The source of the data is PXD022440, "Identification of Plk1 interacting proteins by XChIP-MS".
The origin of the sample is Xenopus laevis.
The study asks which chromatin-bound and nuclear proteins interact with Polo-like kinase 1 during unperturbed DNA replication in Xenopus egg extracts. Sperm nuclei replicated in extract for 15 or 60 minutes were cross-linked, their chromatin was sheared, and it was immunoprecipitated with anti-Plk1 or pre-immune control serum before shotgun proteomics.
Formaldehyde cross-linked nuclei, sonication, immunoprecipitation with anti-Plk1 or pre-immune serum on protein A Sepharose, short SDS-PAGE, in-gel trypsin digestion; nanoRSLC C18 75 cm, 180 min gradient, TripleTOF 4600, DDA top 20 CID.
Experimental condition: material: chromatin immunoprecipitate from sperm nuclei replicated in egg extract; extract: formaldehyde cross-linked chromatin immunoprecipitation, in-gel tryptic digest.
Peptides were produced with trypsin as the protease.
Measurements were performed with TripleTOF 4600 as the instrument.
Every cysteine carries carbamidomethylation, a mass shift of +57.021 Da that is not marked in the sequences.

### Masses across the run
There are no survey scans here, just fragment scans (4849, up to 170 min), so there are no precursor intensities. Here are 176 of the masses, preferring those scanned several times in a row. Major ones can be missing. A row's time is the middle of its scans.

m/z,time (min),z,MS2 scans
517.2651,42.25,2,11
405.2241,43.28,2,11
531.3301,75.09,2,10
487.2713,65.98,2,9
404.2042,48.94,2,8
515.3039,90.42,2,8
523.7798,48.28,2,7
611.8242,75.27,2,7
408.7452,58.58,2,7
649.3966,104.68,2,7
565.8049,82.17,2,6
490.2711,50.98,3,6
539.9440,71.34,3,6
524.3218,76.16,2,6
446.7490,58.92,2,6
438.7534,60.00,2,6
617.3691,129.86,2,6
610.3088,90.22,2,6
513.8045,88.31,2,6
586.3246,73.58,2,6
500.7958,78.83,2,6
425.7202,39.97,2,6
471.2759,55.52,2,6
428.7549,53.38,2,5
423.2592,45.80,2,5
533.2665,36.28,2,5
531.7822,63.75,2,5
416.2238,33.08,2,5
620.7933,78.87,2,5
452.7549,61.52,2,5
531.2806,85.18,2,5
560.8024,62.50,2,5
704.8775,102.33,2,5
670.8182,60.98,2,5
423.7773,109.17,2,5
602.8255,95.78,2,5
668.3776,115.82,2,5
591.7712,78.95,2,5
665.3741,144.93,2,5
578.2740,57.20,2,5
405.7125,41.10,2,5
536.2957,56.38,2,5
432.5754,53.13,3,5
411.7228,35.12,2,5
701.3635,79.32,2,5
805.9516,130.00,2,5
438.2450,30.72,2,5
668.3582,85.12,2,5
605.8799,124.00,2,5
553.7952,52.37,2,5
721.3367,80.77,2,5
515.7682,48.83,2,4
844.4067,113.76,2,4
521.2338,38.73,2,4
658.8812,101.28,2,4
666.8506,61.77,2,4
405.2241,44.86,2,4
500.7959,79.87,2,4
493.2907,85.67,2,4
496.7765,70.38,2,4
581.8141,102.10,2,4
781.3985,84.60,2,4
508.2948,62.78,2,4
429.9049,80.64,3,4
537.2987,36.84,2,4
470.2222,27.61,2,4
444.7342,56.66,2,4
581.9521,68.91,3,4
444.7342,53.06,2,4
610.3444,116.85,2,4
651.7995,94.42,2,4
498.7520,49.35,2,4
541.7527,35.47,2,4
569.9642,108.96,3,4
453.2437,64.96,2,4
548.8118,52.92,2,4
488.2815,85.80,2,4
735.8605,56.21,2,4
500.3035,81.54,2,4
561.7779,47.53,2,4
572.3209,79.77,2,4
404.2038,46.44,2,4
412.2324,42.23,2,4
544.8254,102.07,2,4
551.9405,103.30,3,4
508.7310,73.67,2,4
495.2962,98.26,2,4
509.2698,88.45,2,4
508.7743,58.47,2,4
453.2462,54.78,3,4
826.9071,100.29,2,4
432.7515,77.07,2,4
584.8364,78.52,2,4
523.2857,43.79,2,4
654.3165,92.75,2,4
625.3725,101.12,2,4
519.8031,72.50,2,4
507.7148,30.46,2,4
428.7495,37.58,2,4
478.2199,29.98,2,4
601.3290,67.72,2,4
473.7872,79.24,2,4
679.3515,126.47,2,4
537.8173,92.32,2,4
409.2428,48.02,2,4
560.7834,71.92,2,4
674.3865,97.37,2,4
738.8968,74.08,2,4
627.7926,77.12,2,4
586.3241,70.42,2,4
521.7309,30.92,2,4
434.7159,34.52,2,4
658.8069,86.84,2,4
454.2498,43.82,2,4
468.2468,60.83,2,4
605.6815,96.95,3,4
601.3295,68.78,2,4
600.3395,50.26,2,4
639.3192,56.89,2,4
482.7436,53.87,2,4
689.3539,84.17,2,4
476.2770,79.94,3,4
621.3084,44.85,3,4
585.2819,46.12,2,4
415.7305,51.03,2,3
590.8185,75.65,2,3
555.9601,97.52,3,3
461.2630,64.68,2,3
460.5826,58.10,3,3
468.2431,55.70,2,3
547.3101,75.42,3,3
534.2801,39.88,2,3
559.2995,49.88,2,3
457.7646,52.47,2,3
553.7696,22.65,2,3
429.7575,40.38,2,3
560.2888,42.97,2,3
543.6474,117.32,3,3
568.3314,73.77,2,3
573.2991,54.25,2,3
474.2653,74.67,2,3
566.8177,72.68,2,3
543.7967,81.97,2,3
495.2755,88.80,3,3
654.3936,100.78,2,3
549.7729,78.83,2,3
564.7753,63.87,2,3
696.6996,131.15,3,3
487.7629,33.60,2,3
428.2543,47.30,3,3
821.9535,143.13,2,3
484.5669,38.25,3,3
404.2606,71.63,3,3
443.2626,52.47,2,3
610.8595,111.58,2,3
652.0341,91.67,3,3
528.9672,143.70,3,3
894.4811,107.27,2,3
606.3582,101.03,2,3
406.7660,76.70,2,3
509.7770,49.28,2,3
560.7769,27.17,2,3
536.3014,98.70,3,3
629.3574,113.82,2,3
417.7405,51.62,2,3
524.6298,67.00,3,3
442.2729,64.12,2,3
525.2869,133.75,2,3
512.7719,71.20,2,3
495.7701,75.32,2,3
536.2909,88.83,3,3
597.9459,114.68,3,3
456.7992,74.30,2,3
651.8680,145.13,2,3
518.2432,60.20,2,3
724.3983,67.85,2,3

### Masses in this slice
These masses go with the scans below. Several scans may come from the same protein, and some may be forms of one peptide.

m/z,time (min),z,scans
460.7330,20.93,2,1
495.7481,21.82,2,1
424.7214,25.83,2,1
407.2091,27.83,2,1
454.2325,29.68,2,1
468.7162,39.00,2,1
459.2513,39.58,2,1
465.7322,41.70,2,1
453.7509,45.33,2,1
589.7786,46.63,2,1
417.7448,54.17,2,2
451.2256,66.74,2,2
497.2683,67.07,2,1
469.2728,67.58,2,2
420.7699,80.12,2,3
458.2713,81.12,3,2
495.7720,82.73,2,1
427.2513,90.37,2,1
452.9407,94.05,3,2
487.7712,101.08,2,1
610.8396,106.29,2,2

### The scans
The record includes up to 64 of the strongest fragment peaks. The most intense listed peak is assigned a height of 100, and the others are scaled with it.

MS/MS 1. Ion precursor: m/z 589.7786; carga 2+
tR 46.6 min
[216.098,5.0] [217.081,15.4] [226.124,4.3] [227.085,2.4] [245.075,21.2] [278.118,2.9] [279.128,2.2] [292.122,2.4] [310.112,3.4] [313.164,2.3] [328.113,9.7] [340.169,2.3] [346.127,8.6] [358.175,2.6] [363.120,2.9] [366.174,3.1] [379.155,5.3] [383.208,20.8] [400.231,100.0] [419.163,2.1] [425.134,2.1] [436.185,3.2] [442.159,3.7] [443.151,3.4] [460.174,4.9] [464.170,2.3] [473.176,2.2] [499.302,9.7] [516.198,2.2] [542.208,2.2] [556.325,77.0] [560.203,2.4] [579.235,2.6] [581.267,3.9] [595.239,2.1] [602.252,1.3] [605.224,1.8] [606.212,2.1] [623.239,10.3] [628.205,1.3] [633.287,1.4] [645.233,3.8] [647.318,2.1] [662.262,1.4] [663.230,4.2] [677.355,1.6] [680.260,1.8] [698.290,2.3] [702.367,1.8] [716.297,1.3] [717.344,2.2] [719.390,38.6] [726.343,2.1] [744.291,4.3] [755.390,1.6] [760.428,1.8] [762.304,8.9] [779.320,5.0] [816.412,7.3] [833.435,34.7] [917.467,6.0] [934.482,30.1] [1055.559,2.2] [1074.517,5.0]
Ranking: {"DETNYGVPQR": "99%"}
Protein: Small ribosomal subunit protein RACK1 (rack1.L, Q8AVP6)
Peaks accounted for:
[216.098,5.0](internal-TN) [217.081,15.4](a2) [226.124,4.3](?) [227.085,2.4](?) [245.075,21.2](b2) [278.118,2.9](internal-NY) [279.128,2.2](?) [292.122,2.4](?) [310.112,3.4](?) [313.164,2.3](?) [328.113,9.7](b3-H2O) [340.169,2.3](?) [346.127,8.6](b3) [358.175,2.6](?) [363.120,2.9](?) [366.174,3.1](?) [379.155,5.3](?) [383.208,20.8](y3-NH3) [400.231,100.0](y3) [419.163,2.1](?) [425.134,2.1](?) [436.185,3.2](internal-TNYG) [442.159,3.7](b4-H2O) [443.151,3.4](b4-NH3) [460.174,4.9](b4) [464.170,2.3](?) [473.176,2.2](?) [499.302,9.7](y4) [516.198,2.2](?) [542.208,2.2](?) [556.325,77.0](y5) [560.203,2.4](?) [579.235,2.6](?) [581.267,3.9](prec-NH3 2+) [595.239,2.1](a5) [602.252,1.3](?) [605.224,1.8](b5-H2O) [606.212,2.1](b5-NH3) [623.239,10.3](b5) [628.205,1.3](?) [633.287,1.4](?) [645.233,3.8](?) [647.318,2.1](?) [662.262,1.4](?) [663.230,4.2](b6-NH3) [677.355,1.6](?) [680.260,1.8](b6) [698.290,2.3](?) [702.367,1.8](y6-NH3) [716.297,1.3](?) [717.344,2.2](?) [719.390,38.6](y6) [726.343,2.1](?) [744.291,4.3](?) [755.390,1.6](?) [760.428,1.8](?) [762.304,8.9](b7-NH3) [779.320,5.0](b7) [816.412,7.3](y7-NH3) [833.435,34.7](y7) [917.467,6.0](y8-NH3) [934.482,30.1](y8) [1055.559,2.2](?) [1074.517,5.0](?)

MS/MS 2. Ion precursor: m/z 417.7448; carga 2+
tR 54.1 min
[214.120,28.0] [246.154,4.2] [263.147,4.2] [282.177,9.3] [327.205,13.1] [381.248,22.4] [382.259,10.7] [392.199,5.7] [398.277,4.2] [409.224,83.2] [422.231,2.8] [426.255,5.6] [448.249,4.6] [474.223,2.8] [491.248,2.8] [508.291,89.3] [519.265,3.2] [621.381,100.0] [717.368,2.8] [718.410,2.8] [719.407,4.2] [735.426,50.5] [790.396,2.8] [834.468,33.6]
Ranking: {"VNLVYAR": "99%"}
Protein: Delta(3,5)-Delta(2,4)-dienoyl-CoA isomerase, mitochondrial (ech1.L, A0A1L8F918)
Peaks accounted for:
[214.120,28.0](b2) [246.154,4.2](y2) [263.147,4.2](?) [282.177,9.3](?) [327.205,13.1](b3) [381.248,22.4](?) [382.259,10.7](?) [392.199,5.7](y3-NH3) [398.277,4.2](?) [409.224,83.2](y3) [422.231,2.8](?) [426.255,5.6](?) [448.249,4.6](?) [474.223,2.8](?) [491.248,2.8](?) [508.291,89.3](y4) [519.265,3.2](?) [621.381,100.0](y5) [717.368,2.8](?) [718.410,2.8](?) [719.407,4.2](?) [735.426,50.5](y6) [790.396,2.8](?) [834.468,33.6](?)

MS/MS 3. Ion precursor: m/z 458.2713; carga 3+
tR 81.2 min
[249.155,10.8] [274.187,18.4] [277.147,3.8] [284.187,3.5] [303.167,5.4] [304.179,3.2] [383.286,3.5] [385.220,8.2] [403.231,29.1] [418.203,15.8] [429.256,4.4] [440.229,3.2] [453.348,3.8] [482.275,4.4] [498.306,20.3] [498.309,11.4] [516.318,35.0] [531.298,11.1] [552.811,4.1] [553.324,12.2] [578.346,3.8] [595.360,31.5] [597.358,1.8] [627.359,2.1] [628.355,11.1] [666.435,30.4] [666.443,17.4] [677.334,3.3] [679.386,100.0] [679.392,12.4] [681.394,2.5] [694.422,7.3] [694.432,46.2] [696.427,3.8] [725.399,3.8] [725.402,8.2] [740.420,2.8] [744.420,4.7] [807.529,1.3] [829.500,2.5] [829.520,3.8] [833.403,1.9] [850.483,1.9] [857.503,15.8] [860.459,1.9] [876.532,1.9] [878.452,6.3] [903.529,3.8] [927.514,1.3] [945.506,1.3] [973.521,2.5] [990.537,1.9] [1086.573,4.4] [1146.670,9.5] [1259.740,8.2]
Ranking: {"ILRDPVYLEVR": "99%"}
Protein: a variant or close relative of Zona pellucida sperm-binding protein 4 (zp4.S, Q91673)
Peaks accounted for:
[249.155,10.8](?) [274.187,18.4](y2) [277.147,3.8](?) [284.187,3.5](?) [303.167,5.4](?) [304.179,3.2](?) [383.286,3.5](b3) [385.220,8.2](y3-H2O) [403.231,29.1](y3) [418.203,15.8](?) [429.256,4.4](b7 2+) [440.229,3.2](?) [453.348,3.8](?) [482.275,4.4](internal-LRDP) [498.306,20.3](b4) [498.309,11.4](?) [516.318,35.0](y4) [531.298,11.1](?) [552.811,4.1](?) [553.324,12.2](?) [578.346,3.8](?) [595.360,31.5](b5) [597.358,1.8](?) [627.359,2.1](?) [628.355,11.1](?) [666.435,30.4](a6) [666.443,17.4](?) [677.334,3.3](?) [679.386,100.0](y5) [679.392,12.4](?) [681.394,2.5](?) [694.422,7.3](b6) [694.432,46.2](?) [696.427,3.8](?) [725.399,3.8](?) [725.402,8.2](?) [740.420,2.8](?) [744.420,4.7](?) [807.529,1.3](?) [829.500,2.5](a7) [829.520,3.8](?) [833.403,1.9](?) [850.483,1.9](?) [857.503,15.8](b7) [860.459,1.9](?) [876.532,1.9](?) [878.452,6.3](?) [903.529,3.8](?) [927.514,1.3](?) [945.506,1.3](?) [973.521,2.5](y8-NH3) [990.537,1.9](y8) [1086.573,4.4](?) [1146.670,9.5](?) [1259.740,8.2](y10)

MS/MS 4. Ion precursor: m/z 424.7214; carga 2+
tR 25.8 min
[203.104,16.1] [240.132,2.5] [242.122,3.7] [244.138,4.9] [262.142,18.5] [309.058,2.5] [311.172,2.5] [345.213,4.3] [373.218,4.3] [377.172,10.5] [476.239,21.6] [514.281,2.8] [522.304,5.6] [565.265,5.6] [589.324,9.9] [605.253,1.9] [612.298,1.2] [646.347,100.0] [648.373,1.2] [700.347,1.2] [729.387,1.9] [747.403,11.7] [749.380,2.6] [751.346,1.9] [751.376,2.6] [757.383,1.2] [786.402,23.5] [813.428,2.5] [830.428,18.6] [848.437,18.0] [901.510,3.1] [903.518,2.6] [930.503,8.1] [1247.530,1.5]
Ranking: {"TTGIVDDK": "99%"}
Protein: Apoptosis-inducing factor 1, mitochondrial (aifm1.L, A0A1L8F6P6)
Peaks accounted for:
[203.104,16.1](b2) [240.132,2.5](?) [242.122,3.7](?) [244.138,4.9](?) [262.142,18.5](y2) [309.058,2.5](?) [311.172,2.5](?) [345.213,4.3](?) [373.218,4.3](?) [377.172,10.5](y3) [476.239,21.6](y4) [514.281,2.8](?) [522.304,5.6](?) [565.265,5.6](?) [589.324,9.9](y5) [605.253,1.9](?) [612.298,1.2](?) [646.347,100.0](y6) [648.373,1.2](?) [700.347,1.2](?) [729.387,1.9](y7-H2O) [747.403,11.7](y7) [749.380,2.6](?) [751.346,1.9](?) [751.376,2.6](?) [757.383,1.2](?) [786.402,23.5](?) [813.428,2.5](?) [830.428,18.6](?) [848.437,18.0](?) [901.510,3.1](?) [903.518,2.6](?) [930.503,8.1](?) [1247.530,1.5](?)

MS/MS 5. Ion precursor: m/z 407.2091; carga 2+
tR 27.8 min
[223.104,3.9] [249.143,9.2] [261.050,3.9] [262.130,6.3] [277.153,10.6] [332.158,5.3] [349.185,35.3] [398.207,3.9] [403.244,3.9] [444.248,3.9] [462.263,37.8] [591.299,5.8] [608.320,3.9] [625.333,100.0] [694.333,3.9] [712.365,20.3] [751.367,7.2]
Ranking: {"TSYLSSR": "99%"}
Protein: Apoptosis-inducing factor 1, mitochondrial (aifm1.L, A0A1L8F6P6)
Peaks accounted for:
[223.104,3.9](?) [249.143,9.2](?) [261.050,3.9](?) [262.130,6.3](?) [277.153,10.6](internal-YL) [332.158,5.3](y3-NH3) [349.185,35.3](y3) [398.207,3.9](prec-H2O 2+) [403.244,3.9](?) [444.248,3.9](?) [462.263,37.8](y4) [591.299,5.8](?) [608.320,3.9](?) [625.333,100.0](y5) [694.333,3.9](?) [712.365,20.3](y6) [751.367,7.2](?)

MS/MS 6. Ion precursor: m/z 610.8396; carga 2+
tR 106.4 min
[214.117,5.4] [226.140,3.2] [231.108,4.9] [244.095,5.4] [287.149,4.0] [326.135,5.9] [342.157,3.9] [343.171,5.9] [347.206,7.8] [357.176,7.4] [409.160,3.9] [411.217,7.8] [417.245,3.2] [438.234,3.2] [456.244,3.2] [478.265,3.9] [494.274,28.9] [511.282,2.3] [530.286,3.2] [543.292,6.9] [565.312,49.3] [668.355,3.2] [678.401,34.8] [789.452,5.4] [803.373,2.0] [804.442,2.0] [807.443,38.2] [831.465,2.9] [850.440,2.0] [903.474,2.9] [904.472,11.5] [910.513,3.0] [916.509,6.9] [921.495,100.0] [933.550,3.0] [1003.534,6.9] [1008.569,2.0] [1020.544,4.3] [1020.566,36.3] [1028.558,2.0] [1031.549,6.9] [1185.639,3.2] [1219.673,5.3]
Ranking: {"SLVNELAFTAR": "99%"}
Protein: Delta(3,5)-Delta(2,4)-dienoyl-CoA isomerase, mitochondrial (ech1.L, A0A1L8F918)
Peaks accounted for:
[214.117,5.4](?) [226.140,3.2](?) [231.108,4.9](?) [244.095,5.4](internal-NE) [287.149,4.0](?) [326.135,5.9](?) [342.157,3.9](?) [343.171,5.9](?) [347.206,7.8](y3) [357.176,7.4](?) [409.160,3.9](?) [411.217,7.8](?) [417.245,3.2](?) [438.234,3.2](?) [456.244,3.2](?) [478.265,3.9](?) [494.274,28.9](y4) [511.282,2.3](?) [530.286,3.2](?) [543.292,6.9](?) [565.312,49.3](y5) [668.355,3.2](?) [678.401,34.8](y6) [789.452,5.4](?) [803.373,2.0](?) [804.442,2.0](?) [807.443,38.2](y7) [831.465,2.9](?) [850.440,2.0](?) [903.474,2.9](y8-H2O) [904.472,11.5](y8-NH3) [910.513,3.0](?) [916.509,6.9](?) [921.495,100.0](y8) [933.550,3.0](?) [1003.534,6.9](y9-NH3) [1008.569,2.0](?) [1020.544,4.3](y9) [1020.566,36.3](?) [1028.558,2.0](b10-H2O) [1031.549,6.9](?) [1185.639,3.2](?) [1219.673,5.3](?)

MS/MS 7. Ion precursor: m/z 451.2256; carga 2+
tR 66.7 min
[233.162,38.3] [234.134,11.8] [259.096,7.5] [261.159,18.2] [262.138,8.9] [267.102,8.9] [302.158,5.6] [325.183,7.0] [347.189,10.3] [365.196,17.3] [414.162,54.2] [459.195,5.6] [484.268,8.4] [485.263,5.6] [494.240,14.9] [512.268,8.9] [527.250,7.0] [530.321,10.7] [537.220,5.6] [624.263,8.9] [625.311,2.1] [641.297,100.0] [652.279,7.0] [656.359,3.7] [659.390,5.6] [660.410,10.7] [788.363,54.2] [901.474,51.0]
Ranking: {"LFNIHEE": "98%"}
Protein: Apoptosis-inducing factor 1, mitochondrial (aifm1.L, A0A1L8F6P6)
Peaks accounted for:
[233.162,38.3](a2) [234.134,11.8](?) [259.096,7.5](y2-H2O) [261.159,18.2](b2) [262.138,8.9](?) [267.102,8.9](?) [302.158,5.6](?) [325.183,7.0](?) [347.189,10.3](?) [365.196,17.3](internal-NIH) [414.162,54.2](y3) [459.195,5.6](?) [484.268,8.4](?) [485.263,5.6](?) [494.240,14.9](internal-NIHE) [512.268,8.9](internal-FNIH) [527.250,7.0](y4) [530.321,10.7](?) [537.220,5.6](?) [624.263,8.9](y5-NH3) [625.311,2.1](?) [641.297,100.0](y5) [652.279,7.0](?) [656.359,3.7](?) [659.390,5.6](?) [660.410,10.7](?) [788.363,54.2](y6) [901.474,51.0](?)

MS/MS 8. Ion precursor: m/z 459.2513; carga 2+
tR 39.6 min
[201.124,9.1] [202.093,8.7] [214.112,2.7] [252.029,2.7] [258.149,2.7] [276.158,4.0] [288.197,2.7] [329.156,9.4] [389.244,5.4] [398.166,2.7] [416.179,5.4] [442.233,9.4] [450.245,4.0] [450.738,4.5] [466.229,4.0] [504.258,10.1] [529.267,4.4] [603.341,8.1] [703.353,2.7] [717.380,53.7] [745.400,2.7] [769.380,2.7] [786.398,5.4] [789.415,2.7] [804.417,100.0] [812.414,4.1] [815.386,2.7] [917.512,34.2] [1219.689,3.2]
Ranking: {"ISNVDIEK": "99%"}
Protein: LOC100037021 protein (bsg.L, A1L3J1)
Peaks accounted for:
[201.124,9.1](b2) [202.093,8.7](?) [214.112,2.7](?) [252.029,2.7](?) [258.149,2.7](y2-H2O) [276.158,4.0](y2) [288.197,2.7](?) [329.156,9.4](?) [389.244,5.4](y3) [398.166,2.7](?) [416.179,5.4](internal-SNVD) [442.233,9.4](internal-NVDI) [450.245,4.0](prec-H2O 2+) [450.738,4.5](prec-NH3 2+) [466.229,4.0](?) [504.258,10.1](?) [529.267,4.4](b5) [603.341,8.1](y5) [703.353,2.7](?) [717.380,53.7](y6) [745.400,2.7](?) [769.380,2.7](?) [786.398,5.4](y7-H2O) [789.415,2.7](?) [804.417,100.0](y7) [812.414,4.1](?) [815.386,2.7](?) [917.512,34.2](?) [1219.689,3.2](?)

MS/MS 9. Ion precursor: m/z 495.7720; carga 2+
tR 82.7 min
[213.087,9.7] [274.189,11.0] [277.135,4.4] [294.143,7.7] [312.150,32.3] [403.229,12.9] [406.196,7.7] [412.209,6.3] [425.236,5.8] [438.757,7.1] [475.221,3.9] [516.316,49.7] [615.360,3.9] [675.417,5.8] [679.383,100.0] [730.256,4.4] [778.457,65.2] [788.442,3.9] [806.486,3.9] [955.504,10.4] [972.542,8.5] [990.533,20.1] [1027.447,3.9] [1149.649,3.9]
Against scan 3, this peptide measures about 382.26 Da lighter. Recurring here: that scan's y2, y3, y4 and y5.
Ranking: {"DPVYLEVR": "99%"}
Protein: a variant or close relative of Zona pellucida sperm-binding protein 4 (zp4.S, Q91673)
Peaks accounted for:
[213.087,9.7](b2) [274.189,11.0](y2) [277.135,4.4](?) [294.143,7.7](b3-H2O) [312.150,32.3](b3) [403.229,12.9](y3) [406.196,7.7](internal-YLE) [412.209,6.3](?) [425.236,5.8](?) [438.757,7.1](?) [475.221,3.9](b4) [516.316,49.7](y4) [615.360,3.9](?) [675.417,5.8](?) [679.383,100.0](y5) [730.256,4.4](?) [778.457,65.2](y6) [788.442,3.9](?) [806.486,3.9](?) [955.504,10.4](?) [972.542,8.5](?) [990.533,20.1](prec) [1027.447,3.9](?) [1149.649,3.9](?)

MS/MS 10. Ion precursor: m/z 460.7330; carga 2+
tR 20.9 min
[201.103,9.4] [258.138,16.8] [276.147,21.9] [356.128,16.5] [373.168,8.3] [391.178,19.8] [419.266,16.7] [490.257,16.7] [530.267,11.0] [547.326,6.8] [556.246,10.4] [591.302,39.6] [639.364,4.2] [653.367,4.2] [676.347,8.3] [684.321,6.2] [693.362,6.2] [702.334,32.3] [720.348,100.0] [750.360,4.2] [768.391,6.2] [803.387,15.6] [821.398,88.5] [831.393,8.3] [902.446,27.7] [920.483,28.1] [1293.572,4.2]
Ranking: {"VTETVDEK": "99%"}
Protein: Apoptosis-inducing factor 1, mitochondrial (aifm1.L, A0A1L8F6P6)
Peaks accounted for:
[201.103,9.4](?) [258.138,16.8](?) [276.147,21.9](?) [356.128,16.5](?) [373.168,8.3](y3-H2O) [391.178,19.8](y3) [419.266,16.7](?) [490.257,16.7](y4) [530.267,11.0](?) [547.326,6.8](?) [556.246,10.4](?) [591.302,39.6](y5) [639.364,4.2](?) [653.367,4.2](?) [676.347,8.3](?) [684.321,6.2](?) [693.362,6.2](?) [702.334,32.3](y6-H2O) [720.348,100.0](y6) [750.360,4.2](?) [768.391,6.2](?) [803.387,15.6](y7-H2O) [821.398,88.5](y7) [831.393,8.3](?) [902.446,27.7](?) [920.483,28.1](?) [1293.572,4.2](?)

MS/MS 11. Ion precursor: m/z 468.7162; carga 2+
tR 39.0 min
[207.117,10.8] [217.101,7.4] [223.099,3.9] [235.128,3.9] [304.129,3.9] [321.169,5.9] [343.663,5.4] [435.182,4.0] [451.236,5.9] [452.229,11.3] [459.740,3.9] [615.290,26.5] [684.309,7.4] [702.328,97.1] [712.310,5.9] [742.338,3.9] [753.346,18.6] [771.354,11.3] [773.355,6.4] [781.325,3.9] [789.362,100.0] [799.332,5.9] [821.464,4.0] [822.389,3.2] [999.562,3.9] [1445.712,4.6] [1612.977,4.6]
Ranking: {"FSSYNYR": "99%"}
Protein: LYR motif-containing protein 4 (lyrm4, Q6DCS1)
Peaks accounted for:
[207.117,10.8](?) [217.101,7.4](b2-H2O) [223.099,3.9](?) [235.128,3.9](?) [304.129,3.9](b3-H2O) [321.169,5.9](?) [343.663,5.4](?) [435.182,4.0](?) [451.236,5.9](?) [452.229,11.3](y3) [459.740,3.9](?) [615.290,26.5](y4) [684.309,7.4](y5-H2O) [702.328,97.1](y5) [712.310,5.9](?) [742.338,3.9](?) [753.346,18.6](?) [771.354,11.3](y6-H2O) [773.355,6.4](?) [781.325,3.9](?) [789.362,100.0](y6) [799.332,5.9](?) [821.464,4.0](?) [822.389,3.2](?) [999.562,3.9](?) [1445.712,4.6](?) [1612.977,4.6](?)

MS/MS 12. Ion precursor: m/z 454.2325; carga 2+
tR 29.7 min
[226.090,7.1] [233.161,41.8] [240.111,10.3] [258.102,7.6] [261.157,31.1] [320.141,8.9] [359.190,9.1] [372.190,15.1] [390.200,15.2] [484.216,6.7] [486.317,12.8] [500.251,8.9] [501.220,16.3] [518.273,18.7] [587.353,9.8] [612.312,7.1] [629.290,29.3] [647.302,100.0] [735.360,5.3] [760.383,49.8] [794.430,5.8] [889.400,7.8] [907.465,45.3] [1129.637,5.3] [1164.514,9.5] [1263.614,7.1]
Ranking: {"FLEQNEK": "80%"}
Protein: Pre-mRNA-processing factor 40 homolog A (prpf40b.S, A0A8J0UPD5), if the peptide is right
Peaks accounted for:
[226.090,7.1](?) [233.161,41.8](a2) [240.111,10.3](?) [258.102,7.6](?) [261.157,31.1](b2) [320.141,8.9](?) [359.190,9.1](?) [372.190,15.1](b3-H2O) [390.200,15.2](b3) [484.216,6.7](?) [486.317,12.8](?) [500.251,8.9](b4-H2O) [501.220,16.3](?) [518.273,18.7](?) [587.353,9.8](?) [612.312,7.1](?) [629.290,29.3](y5-H2O) [647.302,100.0](y5) [735.360,5.3](?) [760.383,49.8](y6) [794.430,5.8](?) [889.400,7.8](?) [907.465,45.3](?) [1129.637,5.3](?) [1164.514,9.5](?) [1263.614,7.1](?)

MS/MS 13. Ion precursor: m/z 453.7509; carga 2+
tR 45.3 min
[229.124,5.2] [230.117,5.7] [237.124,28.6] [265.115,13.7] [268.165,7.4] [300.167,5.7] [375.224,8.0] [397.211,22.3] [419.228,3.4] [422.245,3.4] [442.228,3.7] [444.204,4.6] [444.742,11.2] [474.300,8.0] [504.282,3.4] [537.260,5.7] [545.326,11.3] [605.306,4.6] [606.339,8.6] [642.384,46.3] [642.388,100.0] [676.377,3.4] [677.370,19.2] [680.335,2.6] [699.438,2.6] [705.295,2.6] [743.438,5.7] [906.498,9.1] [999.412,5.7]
Ranking: {"YTPAVEVK": "99%"}
Protein: Lamina associated protein 2-beta isoform (tmpo.L, O73766)
Peaks accounted for:
[229.124,5.2](?) [230.117,5.7](?) [237.124,28.6](a2) [265.115,13.7](b2) [268.165,7.4](internal-PAV) [300.167,5.7](?) [375.224,8.0](y3) [397.211,22.3](internal-PAVE) [419.228,3.4](?) [422.245,3.4](?) [442.228,3.7](?) [444.204,4.6](?) [444.742,11.2](prec-H2O 2+) [474.300,8.0](y4) [504.282,3.4](?) [537.260,5.7](?) [545.326,11.3](y5) [605.306,4.6](?) [606.339,8.6](?) [642.384,46.3](y6) [642.388,100.0](?) [676.377,3.4](?) [677.370,19.2](?) [680.335,2.6](?) [699.438,2.6](?) [705.295,2.6](?) [743.438,5.7](y7) [906.498,9.1](prec) [999.412,5.7](?)

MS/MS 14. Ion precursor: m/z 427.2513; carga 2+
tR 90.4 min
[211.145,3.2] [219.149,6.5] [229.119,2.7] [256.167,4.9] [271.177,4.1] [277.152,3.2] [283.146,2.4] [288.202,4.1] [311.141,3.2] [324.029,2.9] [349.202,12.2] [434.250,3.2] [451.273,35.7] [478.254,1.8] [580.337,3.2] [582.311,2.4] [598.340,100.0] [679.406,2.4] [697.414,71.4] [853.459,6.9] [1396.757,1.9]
Ranking: {"GVVFYLR": "98%"}
Protein: Apoptosis-inducing factor 1, mitochondrial (aifm1.L, A0A1L8F6P6)
Peaks accounted for:
[211.145,3.2](?) [219.149,6.5](?) [229.119,2.7](?) [256.167,4.9](b3) [271.177,4.1](y2-NH3) [277.152,3.2](?) [283.146,2.4](internal-FY-CO) [288.202,4.1](y2) [311.141,3.2](internal-FY) [324.029,2.9](?) [349.202,12.2](y5 2+) [434.250,3.2](y3-NH3) [451.273,35.7](y3) [478.254,1.8](?) [580.337,3.2](?) [582.311,2.4](?) [598.340,100.0](y4) [679.406,2.4](?) [697.414,71.4](y5) [853.459,6.9](?) [1396.757,1.9](?)

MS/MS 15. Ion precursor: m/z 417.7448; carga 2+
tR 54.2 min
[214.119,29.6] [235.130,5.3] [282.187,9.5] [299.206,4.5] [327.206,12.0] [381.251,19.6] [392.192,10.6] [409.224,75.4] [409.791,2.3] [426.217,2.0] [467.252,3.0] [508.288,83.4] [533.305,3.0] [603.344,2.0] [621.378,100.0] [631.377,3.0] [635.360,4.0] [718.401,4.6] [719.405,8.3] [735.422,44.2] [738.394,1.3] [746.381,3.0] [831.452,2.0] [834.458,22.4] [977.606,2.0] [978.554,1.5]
The same precursor as scan 2 and at about the same time. The peaks in common include scan 2's b2, b3, y3, y4, y5 and y6.
Ranking: {"VNLVYAR": "99%"}
Protein: Delta(3,5)-Delta(2,4)-dienoyl-CoA isomerase, mitochondrial (ech1.L, A0A1L8F918)
Peaks accounted for:
[214.119,29.6](b2) [235.130,5.3](?) [282.187,9.5](?) [299.206,4.5](?) [327.206,12.0](b3) [381.251,19.6](?) [392.192,10.6](y3-NH3) [409.224,75.4](y3) [409.791,2.3](?) [426.217,2.0](?) [467.252,3.0](?) [508.288,83.4](y4) [533.305,3.0](?) [603.344,2.0](?) [621.378,100.0](y5) [631.377,3.0](?) [635.360,4.0](?) [718.401,4.6](y6-NH3) [719.405,8.3](?) [735.422,44.2](y6) [738.394,1.3](?) [746.381,3.0](?) [831.452,2.0](?) [834.458,22.4](?) [977.606,2.0](?) [978.554,1.5](?)

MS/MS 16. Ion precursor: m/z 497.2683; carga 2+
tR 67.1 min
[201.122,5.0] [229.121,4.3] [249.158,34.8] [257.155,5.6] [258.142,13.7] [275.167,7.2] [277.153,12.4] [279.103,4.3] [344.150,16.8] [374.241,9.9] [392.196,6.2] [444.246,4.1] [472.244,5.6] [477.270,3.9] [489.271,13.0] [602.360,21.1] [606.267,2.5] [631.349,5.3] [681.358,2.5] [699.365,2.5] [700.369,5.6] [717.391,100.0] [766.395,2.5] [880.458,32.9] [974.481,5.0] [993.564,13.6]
Ranking: {"LYDIDVQK": "99%"}
Protein: Large ribosomal subunit protein uL23 (XELAEV_18011698mg, A0A974DMS1)
Peaks accounted for:
[201.122,5.0](?) [229.121,4.3](internal-DI) [249.158,34.8](a2) [257.155,5.6](?) [258.142,13.7](y2-NH3) [275.167,7.2](y2) [277.153,12.4](b2) [279.103,4.3](?) [344.150,16.8](internal-DID) [374.241,9.9](y3) [392.196,6.2](?) [444.246,4.1](?) [472.244,5.6](y4-NH3) [477.270,3.9](?) [489.271,13.0](y4) [602.360,21.1](y5) [606.267,2.5](?) [631.349,5.3](?) [681.358,2.5](?) [699.365,2.5](y6-H2O) [700.369,5.6](y6-NH3) [717.391,100.0](y6) [766.395,2.5](?) [880.458,32.9](y7) [974.481,5.0](?) [993.564,13.6](?)

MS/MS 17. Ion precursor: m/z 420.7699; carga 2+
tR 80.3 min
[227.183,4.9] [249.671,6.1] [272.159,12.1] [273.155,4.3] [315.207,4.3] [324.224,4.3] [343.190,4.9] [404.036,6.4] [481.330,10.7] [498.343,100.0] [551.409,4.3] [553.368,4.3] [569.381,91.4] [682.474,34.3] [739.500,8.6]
Ranking: {"TGIAPLLR": "90%"}
Protein: Zona pellucida sperm-binding protein 4 (zp4.S, Q91673)
Peaks accounted for:
[227.183,4.9](?) [249.671,6.1](y4 2+) [272.159,12.1](b3) [273.155,4.3](?) [315.207,4.3](?) [324.224,4.3](?) [343.190,4.9](?) [404.036,6.4](?) [481.330,10.7](?) [498.343,100.0](y4) [551.409,4.3](?) [553.368,4.3](?) [569.381,91.4](y5) [682.474,34.3](y6) [739.500,8.6](y7)

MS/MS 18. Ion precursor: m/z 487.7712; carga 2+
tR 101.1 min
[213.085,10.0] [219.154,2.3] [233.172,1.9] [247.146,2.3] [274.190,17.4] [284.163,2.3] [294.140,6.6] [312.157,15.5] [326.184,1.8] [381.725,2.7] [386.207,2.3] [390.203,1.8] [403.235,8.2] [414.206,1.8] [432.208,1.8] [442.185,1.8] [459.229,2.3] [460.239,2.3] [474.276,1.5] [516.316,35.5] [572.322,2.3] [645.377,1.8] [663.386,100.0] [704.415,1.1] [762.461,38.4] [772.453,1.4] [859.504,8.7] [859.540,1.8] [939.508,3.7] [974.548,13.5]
Ranking: {"DPVFLEVR": "99%"}
Protein: Zona pellucida sperm-binding protein 4 (zp4.S, Q91673)
Peaks accounted for:
[213.085,10.0](b2) [219.154,2.3](?) [233.172,1.9](?) [247.146,2.3](internal-VF) [274.190,17.4](y2) [284.163,2.3](a3) [294.140,6.6](b3-H2O) [312.157,15.5](b3) [326.184,1.8](?) [381.725,2.7](y6 2+) [386.207,2.3](y3-NH3) [390.203,1.8](internal-FLE) [403.235,8.2](y3) [414.206,1.8](?) [432.208,1.8](?) [442.185,1.8](?) [459.229,2.3](b4) [460.239,2.3](?) [474.276,1.5](?) [516.316,35.5](y4) [572.322,2.3](b5) [645.377,1.8](y5-H2O) [663.386,100.0](y5) [704.415,1.1](?) [762.461,38.4](y6) [772.453,1.4](?) [859.504,8.7](y7) [859.540,1.8](?) [939.508,3.7](?) [974.548,13.5](?)

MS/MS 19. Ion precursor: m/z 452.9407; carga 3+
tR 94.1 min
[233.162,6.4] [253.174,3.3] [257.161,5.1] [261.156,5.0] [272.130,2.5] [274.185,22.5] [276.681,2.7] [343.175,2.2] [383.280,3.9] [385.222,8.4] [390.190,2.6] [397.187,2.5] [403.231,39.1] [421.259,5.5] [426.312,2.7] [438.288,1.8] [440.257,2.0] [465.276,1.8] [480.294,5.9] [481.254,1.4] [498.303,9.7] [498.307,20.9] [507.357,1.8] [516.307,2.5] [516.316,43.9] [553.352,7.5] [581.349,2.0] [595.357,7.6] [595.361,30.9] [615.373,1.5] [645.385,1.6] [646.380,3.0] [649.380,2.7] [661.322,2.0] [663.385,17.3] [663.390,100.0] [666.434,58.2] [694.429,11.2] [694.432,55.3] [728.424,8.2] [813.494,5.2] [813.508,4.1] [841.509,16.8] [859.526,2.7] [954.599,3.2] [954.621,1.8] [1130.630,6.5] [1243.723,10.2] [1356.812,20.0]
Relative to scan 18, this peptide measures about 382.27 Da heavier. The peaks in common include scan 18's y2, y3, y4 and y5. Shifted by that mass: that scan's b2 to 595.357 (b5 here), b3 to 694.429 (b6 here), b4 to 841.509 (b7 here).
Ranking: {"ILRDPVFLEVR": "99%"}
Protein: Zona pellucida sperm-binding protein 4 (zp4.S, Q91673)
Peaks accounted for:
[233.162,6.4](?) [253.174,3.3](?) [257.161,5.1](y2-NH3) [261.156,5.0](?) [272.130,2.5](?) [274.185,22.5](y2) [276.681,2.7](?) [343.175,2.2](?) [383.280,3.9](b3) [385.222,8.4](y3-H2O) [390.190,2.6](?) [397.187,2.5](?) [403.231,39.1](y3) [421.259,5.5](b7 2+) [426.312,2.7](?) [438.288,1.8](?) [440.257,2.0](?) [465.276,1.8](?) [480.294,5.9](b4-H2O) [481.254,1.4](?) [498.303,9.7](b4) [498.307,20.9](y4-H2O) [507.357,1.8](?) [516.307,2.5](?) [516.316,43.9](y4) [553.352,7.5](?) [581.349,2.0](?) [595.357,7.6](b5) [595.361,30.9](?) [615.373,1.5](?) [645.385,1.6](?) [646.380,3.0](?) [649.380,2.7](?) [661.322,2.0](?) [663.385,17.3](y5) [663.390,100.0](?) [666.434,58.2](a6) [694.429,11.2](b6) [694.432,55.3](?) [728.424,8.2](?) [813.494,5.2](?) [813.508,4.1](?) [841.509,16.8](b7) [859.526,2.7](?) [954.599,3.2](?) [954.621,1.8](?) [1130.630,6.5](y9) [1243.723,10.2](y10) [1356.812,20.0](prec)

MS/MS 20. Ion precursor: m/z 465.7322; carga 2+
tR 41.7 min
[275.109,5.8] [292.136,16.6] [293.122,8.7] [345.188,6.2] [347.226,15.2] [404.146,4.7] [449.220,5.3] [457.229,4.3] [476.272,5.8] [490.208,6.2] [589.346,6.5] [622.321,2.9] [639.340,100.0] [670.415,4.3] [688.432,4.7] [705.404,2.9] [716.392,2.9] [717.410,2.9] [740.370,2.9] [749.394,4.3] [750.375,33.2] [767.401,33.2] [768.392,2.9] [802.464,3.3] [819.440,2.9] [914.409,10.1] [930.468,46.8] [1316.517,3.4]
Ranking: {"YQYESLK": "99%"}
Protein: Delta(3,5)-Delta(2,4)-dienoyl-CoA isomerase, mitochondrial (ech1.L, A0A1L8F918)
Peaks accounted for:
[275.109,5.8](?) [292.136,16.6](?) [293.122,8.7](?) [345.188,6.2](?) [347.226,15.2](y3) [404.146,4.7](?) [449.220,5.3](?) [457.229,4.3](?) [476.272,5.8](y4) [490.208,6.2](?) [589.346,6.5](?) [622.321,2.9](?) [639.340,100.0](y5) [670.415,4.3](?) [688.432,4.7](?) [705.404,2.9](?) [716.392,2.9](?) [717.410,2.9](?) [740.370,2.9](?) [749.394,4.3](y6-H2O) [750.375,33.2](y6-NH3) [767.401,33.2](y6) [768.392,2.9](?) [802.464,3.3](?) [819.440,2.9](?) [914.409,10.1](?) [930.468,46.8](?) [1316.517,3.4](?)

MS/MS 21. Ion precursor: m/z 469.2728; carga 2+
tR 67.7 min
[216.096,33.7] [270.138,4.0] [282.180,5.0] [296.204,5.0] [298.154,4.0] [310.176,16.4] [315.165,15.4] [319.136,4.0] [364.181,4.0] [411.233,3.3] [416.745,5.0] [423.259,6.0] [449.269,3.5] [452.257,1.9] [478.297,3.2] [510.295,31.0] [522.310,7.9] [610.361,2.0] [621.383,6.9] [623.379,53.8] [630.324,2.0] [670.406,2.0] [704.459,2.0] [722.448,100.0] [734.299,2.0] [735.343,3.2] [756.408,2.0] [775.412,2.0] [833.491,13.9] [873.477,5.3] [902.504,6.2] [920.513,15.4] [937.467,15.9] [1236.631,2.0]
Ranking: {"SQVLSLYK": "99%"}
Protein: LYR motif-containing protein 4 (lyrm4, Q6DCS1)
Peaks accounted for:
[216.096,33.7](b2) [270.138,4.0](?) [282.180,5.0](?) [296.204,5.0](?) [298.154,4.0](?) [310.176,16.4](y2) [315.165,15.4](b3) [319.136,4.0](?) [364.181,4.0](?) [411.233,3.3](?) [416.745,5.0](y7-H2O 2+) [423.259,6.0](y3) [449.269,3.5](?) [452.257,1.9](?) [478.297,3.2](?) [510.295,31.0](y4) [522.310,7.9](?) [610.361,2.0](b6-H2O) [621.383,6.9](?) [623.379,53.8](y5) [630.324,2.0](?) [670.406,2.0](?) [704.459,2.0](?) [722.448,100.0](y6) [734.299,2.0](?) [735.343,3.2](?) [756.408,2.0](?) [775.412,2.0](?) [833.491,13.9](y7-NH3) [873.477,5.3](?) [902.504,6.2](?) [920.513,15.4](?) [937.467,15.9](?) [1236.631,2.0](?)

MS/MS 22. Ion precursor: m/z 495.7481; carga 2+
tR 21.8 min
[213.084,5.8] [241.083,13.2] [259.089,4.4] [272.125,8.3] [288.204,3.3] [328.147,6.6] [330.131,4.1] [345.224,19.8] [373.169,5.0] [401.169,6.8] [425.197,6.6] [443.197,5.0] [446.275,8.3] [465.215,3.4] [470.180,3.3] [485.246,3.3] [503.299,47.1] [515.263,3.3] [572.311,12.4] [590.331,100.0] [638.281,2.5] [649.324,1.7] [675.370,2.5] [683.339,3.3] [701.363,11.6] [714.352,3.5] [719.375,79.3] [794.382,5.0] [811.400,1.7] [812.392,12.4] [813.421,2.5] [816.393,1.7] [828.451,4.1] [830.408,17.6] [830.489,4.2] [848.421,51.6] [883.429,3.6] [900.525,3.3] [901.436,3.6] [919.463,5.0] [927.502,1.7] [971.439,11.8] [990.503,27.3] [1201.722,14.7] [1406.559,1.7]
Ranking: {"AAEESGTGIR": "99%"}
Protein: Apoptosis-inducing factor 1, mitochondrial (aifm1.L, A0A1L8F6P6)
Peaks accounted for:
[213.084,5.8](?) [241.083,13.2](?) [259.089,4.4](?) [272.125,8.3](b3) [288.204,3.3](y2) [328.147,6.6](?) [330.131,4.1](internal-AEE) [345.224,19.8](y3) [373.169,5.0](?) [401.169,6.8](b4) [425.197,6.6](?) [443.197,5.0](?) [446.275,8.3](y4) [465.215,3.4](?) [470.180,3.3](?) [485.246,3.3](?) [503.299,47.1](y5) [515.263,3.3](?) [572.311,12.4](y6-H2O) [590.331,100.0](y6) [638.281,2.5](?) [649.324,1.7](?) [675.370,2.5](?) [683.339,3.3](?) [701.363,11.6](y7-H2O) [714.352,3.5](?) [719.375,79.3](y7) [794.382,5.0](?) [811.400,1.7](?) [812.392,12.4](?) [813.421,2.5](?) [816.393,1.7](b9) [828.451,4.1](?) [830.408,17.6](y8-H2O) [830.489,4.2](?) [848.421,51.6](y8) [883.429,3.6](?) [900.525,3.3](?) [901.436,3.6](y9-H2O) [919.463,5.0](y9) [927.502,1.7](?) [971.439,11.8](?) [990.503,27.3](?) [1201.722,14.7](?) [1406.559,1.7](?)

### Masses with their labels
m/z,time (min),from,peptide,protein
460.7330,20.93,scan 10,VTETVDEK,aifm1.L
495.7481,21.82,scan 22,AAEESGTGIR,aifm1.L
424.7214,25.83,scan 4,TTGIVDDK,aifm1.L
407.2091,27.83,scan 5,TSYLSSR,aifm1.L
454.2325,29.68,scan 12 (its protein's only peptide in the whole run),FLEQNEK (uncertain),"prpf40b.S, if the peptide is right (rests on one peptide)"
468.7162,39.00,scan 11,FSSYNYR,lyrm4
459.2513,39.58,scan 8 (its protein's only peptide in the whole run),ISNVDIEK,bsg.L (rests on one peptide)
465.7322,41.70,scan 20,YQYESLK,ech1.L
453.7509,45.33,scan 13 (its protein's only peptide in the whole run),YTPAVEVK,tmpo.L (rests on one peptide)
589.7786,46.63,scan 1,DETNYGVPQR,rack1.L
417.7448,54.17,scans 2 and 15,VNLVYAR,ech1.L
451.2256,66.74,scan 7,LFNIHEE,aifm1.L
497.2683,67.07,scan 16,LYDIDVQK,Large ribosomal subunit protein uL23 (A0A974DMS1)
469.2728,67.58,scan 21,SQVLSLYK,lyrm4
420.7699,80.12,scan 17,TGIAPLLR,zp4.S
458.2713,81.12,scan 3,ILRDPVYLEVR,a variant or close relative of zp4.S
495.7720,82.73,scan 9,DPVYLEVR,a variant or close relative of zp4.S
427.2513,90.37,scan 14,GVVFYLR,aifm1.L
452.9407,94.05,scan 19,ILRDPVFLEVR,zp4.S
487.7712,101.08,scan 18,DPVFLEVR,zp4.S
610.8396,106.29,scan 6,SLVNELAFTAR,ech1.L

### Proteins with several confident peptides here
- Scans 2, 6, 15 and 20: 3 peptides of Delta(3,5)-Delta(2,4)-dienoyl-CoA isomerase, mitochondrial (ech1.L, A0A1L8F918). These scans cover residues 33-39, 200-210 and 257-263 of its 308 residues.
- Scans 3, 9, 17, 18 and 19: 5 peptides of Zona pellucida sperm-binding protein 4 (zp4.S, Q91673) or of its close relatives.
- Scans 4, 5, 7, 10, 14 and 22: 6 peptides of Apoptosis-inducing factor 1, mitochondrial (aifm1.L, A0A1L8F6P6). These scans cover residues 98-104, 114-121, 130-137, 543-552, 587-593 and 631-637 of its 637 residues.
- Scans 11 and 21: 2 peptides of LYR motif-containing protein 4 (lyrm4, Q6DCS1). These scans cover residues 7-14 and 23-29 of its 89 residues.